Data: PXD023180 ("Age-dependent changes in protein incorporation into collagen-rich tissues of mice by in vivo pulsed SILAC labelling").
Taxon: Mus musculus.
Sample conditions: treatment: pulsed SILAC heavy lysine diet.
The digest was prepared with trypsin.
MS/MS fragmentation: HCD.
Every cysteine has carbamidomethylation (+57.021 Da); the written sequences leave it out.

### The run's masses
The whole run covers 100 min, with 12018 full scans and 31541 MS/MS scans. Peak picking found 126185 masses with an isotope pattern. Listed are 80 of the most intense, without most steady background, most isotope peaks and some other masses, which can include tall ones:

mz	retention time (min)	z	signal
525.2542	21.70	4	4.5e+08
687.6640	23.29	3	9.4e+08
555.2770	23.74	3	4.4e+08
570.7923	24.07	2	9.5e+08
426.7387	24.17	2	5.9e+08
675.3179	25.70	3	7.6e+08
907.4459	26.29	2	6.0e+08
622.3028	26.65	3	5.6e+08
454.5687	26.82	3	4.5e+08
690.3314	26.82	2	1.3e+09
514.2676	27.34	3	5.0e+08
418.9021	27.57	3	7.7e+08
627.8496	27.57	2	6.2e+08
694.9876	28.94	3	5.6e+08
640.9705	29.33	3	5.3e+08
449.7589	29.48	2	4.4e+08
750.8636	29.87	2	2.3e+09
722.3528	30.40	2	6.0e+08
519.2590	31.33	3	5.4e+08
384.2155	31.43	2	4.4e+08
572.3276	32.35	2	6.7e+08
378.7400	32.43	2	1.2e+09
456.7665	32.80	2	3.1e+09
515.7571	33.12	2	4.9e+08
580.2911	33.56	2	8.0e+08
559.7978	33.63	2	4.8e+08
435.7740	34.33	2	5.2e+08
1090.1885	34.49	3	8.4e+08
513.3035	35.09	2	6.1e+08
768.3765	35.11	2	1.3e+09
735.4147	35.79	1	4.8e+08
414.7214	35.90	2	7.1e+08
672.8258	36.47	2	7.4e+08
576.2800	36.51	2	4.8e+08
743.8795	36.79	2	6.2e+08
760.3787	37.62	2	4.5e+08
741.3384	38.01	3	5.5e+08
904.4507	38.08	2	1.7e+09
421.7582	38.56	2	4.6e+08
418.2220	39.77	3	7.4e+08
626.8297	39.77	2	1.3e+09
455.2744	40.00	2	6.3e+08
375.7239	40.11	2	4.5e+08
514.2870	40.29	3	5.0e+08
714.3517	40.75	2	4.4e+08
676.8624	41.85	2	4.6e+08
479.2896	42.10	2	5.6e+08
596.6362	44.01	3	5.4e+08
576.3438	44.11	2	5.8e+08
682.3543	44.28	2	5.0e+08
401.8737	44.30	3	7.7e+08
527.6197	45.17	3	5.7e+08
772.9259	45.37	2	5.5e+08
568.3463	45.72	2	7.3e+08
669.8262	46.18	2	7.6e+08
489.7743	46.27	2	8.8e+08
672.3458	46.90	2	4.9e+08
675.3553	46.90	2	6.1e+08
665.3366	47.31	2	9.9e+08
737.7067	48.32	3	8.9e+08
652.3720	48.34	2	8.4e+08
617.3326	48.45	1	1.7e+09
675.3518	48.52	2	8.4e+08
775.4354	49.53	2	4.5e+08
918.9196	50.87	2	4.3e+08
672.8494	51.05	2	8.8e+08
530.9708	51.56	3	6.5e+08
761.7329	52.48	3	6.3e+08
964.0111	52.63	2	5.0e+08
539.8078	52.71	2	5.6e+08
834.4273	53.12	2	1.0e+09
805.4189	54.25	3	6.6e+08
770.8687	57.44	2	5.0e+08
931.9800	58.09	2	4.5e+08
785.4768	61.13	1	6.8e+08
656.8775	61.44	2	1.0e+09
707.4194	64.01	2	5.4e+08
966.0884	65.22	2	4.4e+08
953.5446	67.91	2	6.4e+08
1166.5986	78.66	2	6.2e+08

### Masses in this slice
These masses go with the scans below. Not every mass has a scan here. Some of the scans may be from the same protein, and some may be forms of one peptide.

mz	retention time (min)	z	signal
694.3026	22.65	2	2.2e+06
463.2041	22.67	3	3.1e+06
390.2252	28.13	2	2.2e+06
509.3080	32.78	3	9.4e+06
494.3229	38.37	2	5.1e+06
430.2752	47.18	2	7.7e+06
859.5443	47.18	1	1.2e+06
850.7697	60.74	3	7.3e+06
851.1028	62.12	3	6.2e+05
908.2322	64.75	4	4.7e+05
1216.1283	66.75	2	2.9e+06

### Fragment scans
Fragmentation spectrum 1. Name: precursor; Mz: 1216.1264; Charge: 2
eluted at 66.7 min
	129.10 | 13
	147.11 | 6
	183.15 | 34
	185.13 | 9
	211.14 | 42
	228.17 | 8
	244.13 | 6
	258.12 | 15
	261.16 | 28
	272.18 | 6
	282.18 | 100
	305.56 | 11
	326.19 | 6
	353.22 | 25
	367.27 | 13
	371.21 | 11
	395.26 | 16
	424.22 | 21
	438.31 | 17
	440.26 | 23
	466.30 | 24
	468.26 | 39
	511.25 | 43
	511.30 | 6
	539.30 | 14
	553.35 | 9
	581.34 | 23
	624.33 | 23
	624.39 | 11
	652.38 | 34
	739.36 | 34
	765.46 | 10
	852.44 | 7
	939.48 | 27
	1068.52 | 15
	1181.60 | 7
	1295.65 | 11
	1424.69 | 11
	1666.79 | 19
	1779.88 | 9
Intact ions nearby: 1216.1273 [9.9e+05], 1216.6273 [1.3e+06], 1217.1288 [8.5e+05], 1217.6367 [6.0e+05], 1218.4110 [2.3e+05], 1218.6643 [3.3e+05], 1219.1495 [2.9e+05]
Annotation:
- y1-H2O, 129.10
- y1, 147.11
- PL-CO internal, 183.15
- b2, 185.13
- PL internal, 211.14
- y2-NH3, 244.13
- AW internal, 258.12
- y2, 261.16
- b3, 282.18
- APLA internal, 353.22
- a4, 367.27
- LAW internal, 371.21
- b4, 395.26
- y3, 424.22
- a5, 438.31
- b5, 466.30
- PLAW internal, 468.26
- y4, 511.25
- PLAWI internal, 581.34
- y5, 624.33
- a6, 624.39
- b6, 652.38
- y6, 739.36
- b7, 765.46
- y7, 852.44
- y8, 939.48
- y9, 1068.52
- y10, 1181.60
- y11, 1295.65
- y12, 1424.69
- y14, 1666.79
- y15, 1779.88
Proposed sequence: IAPLAWINQENLESIDLSYNK
Confidence in the match: 0.99
Source protein: Extracellular matrix protein 2 (Ecm2, Q5FW85)

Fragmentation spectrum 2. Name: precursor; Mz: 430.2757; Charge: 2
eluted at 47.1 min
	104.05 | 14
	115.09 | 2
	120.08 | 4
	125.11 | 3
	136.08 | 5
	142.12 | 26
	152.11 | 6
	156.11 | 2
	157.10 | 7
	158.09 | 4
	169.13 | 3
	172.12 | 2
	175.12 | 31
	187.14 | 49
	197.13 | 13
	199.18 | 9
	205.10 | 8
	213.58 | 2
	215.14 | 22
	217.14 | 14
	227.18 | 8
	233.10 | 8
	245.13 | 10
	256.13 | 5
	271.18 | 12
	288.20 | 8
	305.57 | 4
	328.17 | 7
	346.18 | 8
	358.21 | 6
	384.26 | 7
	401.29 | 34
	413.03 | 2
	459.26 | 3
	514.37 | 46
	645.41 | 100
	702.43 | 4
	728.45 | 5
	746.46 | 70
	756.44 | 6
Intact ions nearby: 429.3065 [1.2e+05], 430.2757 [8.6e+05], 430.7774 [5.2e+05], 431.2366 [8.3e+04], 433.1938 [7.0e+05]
Annotation:
- imm(M), 104.05
- y1-NH3, 158.09
- y1, 175.12
- a2, 187.14
- b2-H2O, 197.13
- II-CO internal, 199.18
- TM-CO internal, 205.10
- b2, 215.14
- MI-CO internal, 217.14
- II internal, 227.18
- TM internal, 233.10
- MI internal, 245.13
- y2-NH3, 271.18
- y2, 288.20
- b3-H2O, 328.17
- b3, 346.18
- MII internal, 358.21
- y3-NH3, 384.26
- y3, 401.29
- b4, 459.26
- y4, 514.37
- y5, 645.41
- y6-H2O, 728.45
- y6, 746.46
Proposed sequence: ITMIILR
Confidence in the match: 0.99
Source protein: Extracellular matrix protein 2 (Ecm2, Q5FW85)

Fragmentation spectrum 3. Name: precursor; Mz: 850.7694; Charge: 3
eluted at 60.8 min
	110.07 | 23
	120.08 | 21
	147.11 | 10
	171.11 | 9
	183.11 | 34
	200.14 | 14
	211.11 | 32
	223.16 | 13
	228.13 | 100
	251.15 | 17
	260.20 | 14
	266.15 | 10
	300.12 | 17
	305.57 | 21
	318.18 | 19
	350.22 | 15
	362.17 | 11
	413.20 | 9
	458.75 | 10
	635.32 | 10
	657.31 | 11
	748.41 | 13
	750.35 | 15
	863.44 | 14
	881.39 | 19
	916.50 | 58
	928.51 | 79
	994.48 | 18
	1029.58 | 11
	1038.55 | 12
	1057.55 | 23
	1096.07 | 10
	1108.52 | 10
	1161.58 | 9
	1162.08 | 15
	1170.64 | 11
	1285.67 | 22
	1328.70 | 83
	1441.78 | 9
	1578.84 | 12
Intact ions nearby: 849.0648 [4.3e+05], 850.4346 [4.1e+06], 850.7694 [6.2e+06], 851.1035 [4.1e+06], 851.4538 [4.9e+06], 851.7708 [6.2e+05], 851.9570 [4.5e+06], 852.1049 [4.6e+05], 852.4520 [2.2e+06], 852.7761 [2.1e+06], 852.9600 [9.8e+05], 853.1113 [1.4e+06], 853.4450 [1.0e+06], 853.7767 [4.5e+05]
Annotation:
- imm(H), 110.07
- y1, 147.11
- a2, 200.14
- b2-NH3, 211.11
- HI-CO internal, 223.16
- b2, 228.13
- HI internal, 251.15
- y2, 260.20
- PSD internal, 300.12
- LVH internal, 350.22
- IPSD internal, 413.20
- y8++, 458.75
- PSTLEE internal, 657.31
- y8, 916.50
- y9, 1029.58
- y19++, 1038.55
- y20++, 1096.07
- b10, 1108.52
- y21++, 1161.58
- y21++ M+1, 1162.08
- y12, 1328.70
- y13, 1441.78
- y14, 1578.84
Proposed sequence: LNMDGNNLVHIPSDLPSTLEELK picked at isotope +1
Confidence in the match: 0.90
Source protein: Extracellular matrix protein 2 (Ecm2, Q5FW85)

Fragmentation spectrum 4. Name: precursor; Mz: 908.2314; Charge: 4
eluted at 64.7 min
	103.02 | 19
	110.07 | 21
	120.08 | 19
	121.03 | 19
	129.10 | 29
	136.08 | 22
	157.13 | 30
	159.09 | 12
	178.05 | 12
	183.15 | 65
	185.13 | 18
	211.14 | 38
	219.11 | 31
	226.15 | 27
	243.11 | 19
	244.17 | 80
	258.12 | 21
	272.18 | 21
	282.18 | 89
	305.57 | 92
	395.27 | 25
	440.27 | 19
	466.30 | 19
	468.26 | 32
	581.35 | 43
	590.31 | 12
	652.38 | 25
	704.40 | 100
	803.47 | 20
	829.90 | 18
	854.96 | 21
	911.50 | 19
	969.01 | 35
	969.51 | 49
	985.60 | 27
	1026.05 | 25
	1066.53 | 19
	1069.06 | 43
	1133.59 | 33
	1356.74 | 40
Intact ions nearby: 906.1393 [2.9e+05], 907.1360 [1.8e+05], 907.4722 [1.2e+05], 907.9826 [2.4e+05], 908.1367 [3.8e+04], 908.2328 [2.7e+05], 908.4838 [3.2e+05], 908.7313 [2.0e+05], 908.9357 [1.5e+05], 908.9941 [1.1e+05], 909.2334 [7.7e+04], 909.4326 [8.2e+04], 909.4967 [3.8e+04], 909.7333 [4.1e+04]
Annotation:
- imm(H), 110.07
- y1-H2O, 129.10
- imm(Y), 136.08
- a2, 157.13
- imm(W), 159.09
- PL-CO internal, 183.15
- b2, 185.13
- PL internal, 211.14
- y2-H2O, 226.15
- NQ internal, 243.11
- y2, 244.17
- AW internal, 258.12
- b3, 282.18
- b4, 395.27
- b5, 466.30
- PLAW internal, 468.26
- PLAWI internal, 581.35
- b6, 652.38
- y6, 704.40
- y7, 803.47
- y14++, 854.96
- y15++, 911.50
- y16++, 969.01
- y16++ M+1, 969.51
- y18++, 1069.06
- y19++, 1133.59
Proposed sequence: IAPLAWINQENLESIDLSYNKLYHVPSYLPK picked at isotope +1
Confidence in the match: 0.75
Close rivals: IAPLAWINQEN(deam)LESIDLSYNKLYHVPSYLPK (0.05); IAPLAWIN(deam)QENLESIDLSYNKLYHVPSYLPK (0.05)
Source protein: Extracellular matrix protein 2 (Ecm2, Q5FW85)

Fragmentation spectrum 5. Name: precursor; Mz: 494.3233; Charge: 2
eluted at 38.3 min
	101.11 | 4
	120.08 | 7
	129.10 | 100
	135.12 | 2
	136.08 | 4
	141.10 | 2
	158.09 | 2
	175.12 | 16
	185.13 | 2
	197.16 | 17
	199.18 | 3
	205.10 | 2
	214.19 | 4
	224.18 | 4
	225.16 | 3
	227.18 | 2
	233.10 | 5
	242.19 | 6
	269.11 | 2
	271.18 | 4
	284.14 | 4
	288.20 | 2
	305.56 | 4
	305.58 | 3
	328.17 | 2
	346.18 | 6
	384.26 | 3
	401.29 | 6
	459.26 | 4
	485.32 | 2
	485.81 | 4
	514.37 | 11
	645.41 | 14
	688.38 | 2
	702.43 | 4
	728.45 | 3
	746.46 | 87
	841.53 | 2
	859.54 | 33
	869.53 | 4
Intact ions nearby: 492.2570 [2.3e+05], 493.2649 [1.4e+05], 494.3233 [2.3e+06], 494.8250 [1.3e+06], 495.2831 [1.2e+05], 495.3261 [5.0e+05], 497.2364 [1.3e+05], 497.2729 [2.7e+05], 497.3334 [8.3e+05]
Relative to scan 2, the neutral mass is about 128.10 Da heavier. The peaks in common include that scan's y1, y2, y3, y4, y5 and y6.
Annotation:
- a1, 101.11
- y1-NH3, 158.09
- y1, 175.12
- II-CO internal, 199.18
- TM-CO internal, 205.10
- a2, 214.19
- b2-H2O, 224.18
- b2-NH3, 225.16
- II internal, 227.18
- TM internal, 233.10
- b2, 242.19
- y2-NH3, 271.18
- y2, 288.20
- ITM-H2O internal, 328.17
- ITM internal, 346.18
- y3-NH3, 384.26
- y3, 401.29
- ITMI internal, 459.26
- precursor-H2O++, 485.32
- precursor-NH3++, 485.81
- y4, 514.37
- y5, 645.41
- y6-H2O, 728.45
- y6, 746.46
- y7-H2O, 841.53
- y7, 859.54
Proposed sequence: KITMIILR
Confidence in the match: 0.99
Source protein: Extracellular matrix protein 2 (Ecm2, Q5FW85)

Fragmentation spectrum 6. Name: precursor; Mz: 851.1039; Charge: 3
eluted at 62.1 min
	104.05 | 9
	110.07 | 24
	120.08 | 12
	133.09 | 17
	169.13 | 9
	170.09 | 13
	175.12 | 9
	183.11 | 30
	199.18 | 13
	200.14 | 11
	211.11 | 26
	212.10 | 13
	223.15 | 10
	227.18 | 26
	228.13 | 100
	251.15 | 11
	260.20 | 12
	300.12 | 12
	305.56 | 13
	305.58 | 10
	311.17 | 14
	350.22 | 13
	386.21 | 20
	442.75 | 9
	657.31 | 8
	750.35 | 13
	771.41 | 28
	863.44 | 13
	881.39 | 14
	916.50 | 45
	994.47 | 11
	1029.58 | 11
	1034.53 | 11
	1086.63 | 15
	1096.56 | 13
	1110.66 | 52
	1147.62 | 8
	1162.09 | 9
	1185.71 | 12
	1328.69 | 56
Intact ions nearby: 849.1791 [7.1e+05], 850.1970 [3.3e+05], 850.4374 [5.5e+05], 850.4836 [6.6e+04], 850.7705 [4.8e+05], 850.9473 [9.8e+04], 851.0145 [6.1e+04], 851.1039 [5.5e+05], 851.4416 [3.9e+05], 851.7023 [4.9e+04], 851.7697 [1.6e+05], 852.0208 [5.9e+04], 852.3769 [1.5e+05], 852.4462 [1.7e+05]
Annotation:
- imm(M), 104.05
- imm(H), 110.07
- a2, 200.14
- b2-NH3, 211.11
- b2, 228.13
- y2, 260.20
- PSD internal, 300.12
- LVH internal, 350.22
- PSTLEE internal, 657.31
- y8, 916.50
- y9, 1029.58
- y12, 1328.69
Proposed sequence: LNMDGNNLVHIPSDLPSTLEELK picked at isotope +2
Confidence in the match: 0.50
Close rivals: LNMDGNN(deam)LVHIPSDLPSTLEELK picked at isotope +1 (0.05); LNMDGN(deam)NLVHIPSDLPSTLEELK picked at isotope +1 (0.05)
Source protein: Extracellular matrix protein 2 (Ecm2, Q5FW85), if the peptide is right

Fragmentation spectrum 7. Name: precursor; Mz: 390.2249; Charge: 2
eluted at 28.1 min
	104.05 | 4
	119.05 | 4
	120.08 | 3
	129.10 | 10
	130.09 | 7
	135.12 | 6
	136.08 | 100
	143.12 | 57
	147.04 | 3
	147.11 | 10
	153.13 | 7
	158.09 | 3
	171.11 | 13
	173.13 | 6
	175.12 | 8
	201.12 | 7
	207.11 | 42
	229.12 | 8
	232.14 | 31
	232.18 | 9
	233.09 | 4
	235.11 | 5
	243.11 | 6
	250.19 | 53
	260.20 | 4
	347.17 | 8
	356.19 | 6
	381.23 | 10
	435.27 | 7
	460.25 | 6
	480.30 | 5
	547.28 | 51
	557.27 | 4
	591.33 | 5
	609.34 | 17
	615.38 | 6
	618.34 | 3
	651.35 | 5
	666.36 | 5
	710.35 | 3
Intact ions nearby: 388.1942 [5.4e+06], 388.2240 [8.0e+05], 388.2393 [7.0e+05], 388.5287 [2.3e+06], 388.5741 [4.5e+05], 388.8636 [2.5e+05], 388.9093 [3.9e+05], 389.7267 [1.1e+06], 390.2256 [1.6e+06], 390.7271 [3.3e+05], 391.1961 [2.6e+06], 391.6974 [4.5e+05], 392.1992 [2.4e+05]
Annotation:
- imm(M), 104.05
- y1-H2O, 135.12
- a2, 143.12
- y1, 153.13
- b2, 171.11
- y4-NH3++, 232.14
- y2-H2O, 232.18
- y2, 250.19
- y3, 381.23
- y4, 480.30
- y5-H2O, 591.33
- y5, 609.34
Proposed sequence: AVEVMPK(+6)
Confidence in the match: 0.99
Source protein: Gelsolin (Gsn, P13020)

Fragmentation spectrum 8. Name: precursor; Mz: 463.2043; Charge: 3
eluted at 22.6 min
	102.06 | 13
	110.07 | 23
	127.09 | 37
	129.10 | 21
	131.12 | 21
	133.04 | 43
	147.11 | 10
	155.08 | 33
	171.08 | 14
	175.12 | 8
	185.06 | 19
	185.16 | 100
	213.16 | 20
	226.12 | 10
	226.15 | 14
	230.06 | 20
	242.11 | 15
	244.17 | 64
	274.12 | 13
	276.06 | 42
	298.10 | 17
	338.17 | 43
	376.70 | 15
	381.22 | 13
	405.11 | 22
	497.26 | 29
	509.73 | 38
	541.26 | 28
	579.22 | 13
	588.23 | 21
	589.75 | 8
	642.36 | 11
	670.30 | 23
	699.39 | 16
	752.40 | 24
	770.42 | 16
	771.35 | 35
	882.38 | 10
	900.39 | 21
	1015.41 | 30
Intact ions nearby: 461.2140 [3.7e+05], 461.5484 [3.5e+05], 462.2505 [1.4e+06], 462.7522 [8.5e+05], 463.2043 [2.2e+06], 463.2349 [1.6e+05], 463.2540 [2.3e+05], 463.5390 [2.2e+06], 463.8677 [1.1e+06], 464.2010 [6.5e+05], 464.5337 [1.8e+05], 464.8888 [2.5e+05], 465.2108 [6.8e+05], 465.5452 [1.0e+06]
Annotation:
- imm(E), 102.06
- imm(H), 110.07
- y1-H2O, 129.10
- imm(C(cam)), 133.04
- y1, 147.11
- a2, 185.16
- b2, 213.16
- y2-H2O, 226.15
- y2, 244.17
- LC internal, 274.12
- CD internal, 276.06
- CH internal, 298.10
- y3, 381.22
- CDE internal, 405.11
- y4, 541.26
- y9-H2O++, 579.22
- y9++, 588.23
- y5, 670.30
- y6, 771.35
- y7-H2O, 882.38
- y7, 900.39
- y8, 1015.41
Proposed sequence: VLCDETECHPK
Confidence in the match: 0.99
Source protein: Extracellular matrix protein 2 (Ecm2, Q5FW85)

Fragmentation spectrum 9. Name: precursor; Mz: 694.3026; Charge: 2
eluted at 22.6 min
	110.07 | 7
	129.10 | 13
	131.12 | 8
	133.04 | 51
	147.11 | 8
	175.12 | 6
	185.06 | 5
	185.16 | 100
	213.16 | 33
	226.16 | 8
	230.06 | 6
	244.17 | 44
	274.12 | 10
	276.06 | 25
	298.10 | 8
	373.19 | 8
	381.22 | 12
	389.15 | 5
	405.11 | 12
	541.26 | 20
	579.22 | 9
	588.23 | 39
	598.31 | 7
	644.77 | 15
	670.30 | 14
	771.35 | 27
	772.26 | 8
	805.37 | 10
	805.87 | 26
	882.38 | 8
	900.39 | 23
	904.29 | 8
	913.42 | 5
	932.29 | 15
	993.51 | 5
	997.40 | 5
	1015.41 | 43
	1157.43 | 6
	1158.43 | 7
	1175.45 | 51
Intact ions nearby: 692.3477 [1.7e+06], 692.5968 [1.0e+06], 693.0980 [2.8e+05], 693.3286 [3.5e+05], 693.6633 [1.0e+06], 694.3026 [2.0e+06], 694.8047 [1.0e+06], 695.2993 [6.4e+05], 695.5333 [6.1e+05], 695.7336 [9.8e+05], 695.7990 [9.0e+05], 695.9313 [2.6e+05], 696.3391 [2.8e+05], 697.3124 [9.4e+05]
The same neutral mass as scan 8, at another charge and at about the same time. Shared peaks include that scan's y2, y3, y4, y5, y6, y7, y8 and y9++.
Annotation:
- imm(H), 110.07
- y1-H2O, 129.10
- imm(C(cam)), 133.04
- y1, 147.11
- a2, 185.16
- b2, 213.16
- y2-H2O, 226.16
- y2, 244.17
- LC internal, 274.12
- CD internal, 276.06
- CH internal, 298.10
- b3, 373.19
- y3, 381.22
- LCD internal, 389.15
- CDE internal, 405.11
- y4, 541.26
- y9-H2O++, 579.22
- y9++, 588.23
- y10++, 644.77
- y5, 670.30
- y6, 771.35
- y7-H2O, 882.38
- y7, 900.39
- y8-H2O, 997.40
- y8, 1015.41
- y9-H2O, 1157.43
- y9-NH3, 1158.43
- y9, 1175.45
Proposed sequence: VLCDETECHPK
Confidence in the match: 0.99
Source protein: Extracellular matrix protein 2 (Ecm2, Q5FW85)

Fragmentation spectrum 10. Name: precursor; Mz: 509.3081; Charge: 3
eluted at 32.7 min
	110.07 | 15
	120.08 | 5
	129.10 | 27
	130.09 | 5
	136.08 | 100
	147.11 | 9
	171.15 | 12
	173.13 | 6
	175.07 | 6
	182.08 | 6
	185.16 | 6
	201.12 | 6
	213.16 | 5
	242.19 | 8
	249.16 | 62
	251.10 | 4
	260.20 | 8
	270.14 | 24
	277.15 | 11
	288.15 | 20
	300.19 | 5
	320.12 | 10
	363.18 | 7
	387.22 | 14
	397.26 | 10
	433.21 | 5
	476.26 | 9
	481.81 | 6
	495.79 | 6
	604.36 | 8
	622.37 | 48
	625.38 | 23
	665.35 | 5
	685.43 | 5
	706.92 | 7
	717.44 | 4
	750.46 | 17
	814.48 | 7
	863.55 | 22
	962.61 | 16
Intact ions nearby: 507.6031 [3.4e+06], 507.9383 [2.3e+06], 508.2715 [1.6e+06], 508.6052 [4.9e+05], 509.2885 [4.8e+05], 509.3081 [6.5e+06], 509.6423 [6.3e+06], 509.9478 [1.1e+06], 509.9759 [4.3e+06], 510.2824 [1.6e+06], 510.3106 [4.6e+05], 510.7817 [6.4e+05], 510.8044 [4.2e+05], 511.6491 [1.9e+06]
Annotation:
- imm(H), 110.07
- y1-H2O, 129.10
- y1-NH3, 130.09
- imm(Y), 136.08
- y1, 147.11
- SI-CO internal, 173.13
- SS internal, 175.07
- IV-CO internal, 185.16
- SI internal, 201.12
- IV internal, 213.16
- y2-H2O, 242.19
- a2, 249.16
- YS internal, 251.10
- y2, 260.20
- SSI-H2O internal, 270.14
- b2, 277.15
- SSI internal, 288.15
- SIV internal, 300.19
- PQH internal, 363.18
- SSIV internal, 387.22
- y3, 397.26
- b4-H2O, 433.21
- PQHI internal, 476.26
- y8++, 481.81
- y5, 622.37
- y11++, 625.38
- y12++, 706.92
- y6, 750.46
- y7, 863.55
- y8, 962.61
Proposed sequence: LYSSIVLKPQHIK
Confidence in the match: 0.99
Source protein: Extracellular matrix protein 2 (Ecm2, Q5FW85)

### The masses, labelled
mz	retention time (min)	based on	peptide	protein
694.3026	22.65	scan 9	VLCDETECHPK	Ecm2
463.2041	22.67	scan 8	VLCDETECHPK	Ecm2
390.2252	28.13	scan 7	AVEVMPK(+6)	Gsn
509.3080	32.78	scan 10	LYSSIVLKPQHIK	Ecm2
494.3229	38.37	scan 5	KITMIILR	Ecm2
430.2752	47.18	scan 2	ITMIILR	Ecm2
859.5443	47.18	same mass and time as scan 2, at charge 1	ITMIILR	Ecm2
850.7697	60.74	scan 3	LNMDGNNLVHIPSDLPSTLEELK picked at isotope +1	Ecm2
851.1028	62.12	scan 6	LNMDGNNLVHIPSDLPSTLEELK picked at isotope +2 (only a guess)	Ecm2, if the peptide is right
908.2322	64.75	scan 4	IAPLAWINQENLESIDLSYNKLYHVPSYLPK picked at isotope +1 (uncertain)	Ecm2
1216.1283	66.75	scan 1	IAPLAWINQENLESIDLSYNK	Ecm2

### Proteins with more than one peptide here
- Scans 1, 2, 3, 4, 5, 8, 9 and 10: 7 peptides of Extracellular matrix protein 2 (Ecm2, Q5FW85). These scans cover residues 126-136, 369-391, 481-488, 497-527 and 658-670 of its 670 residues. Scan 6 may belong here too.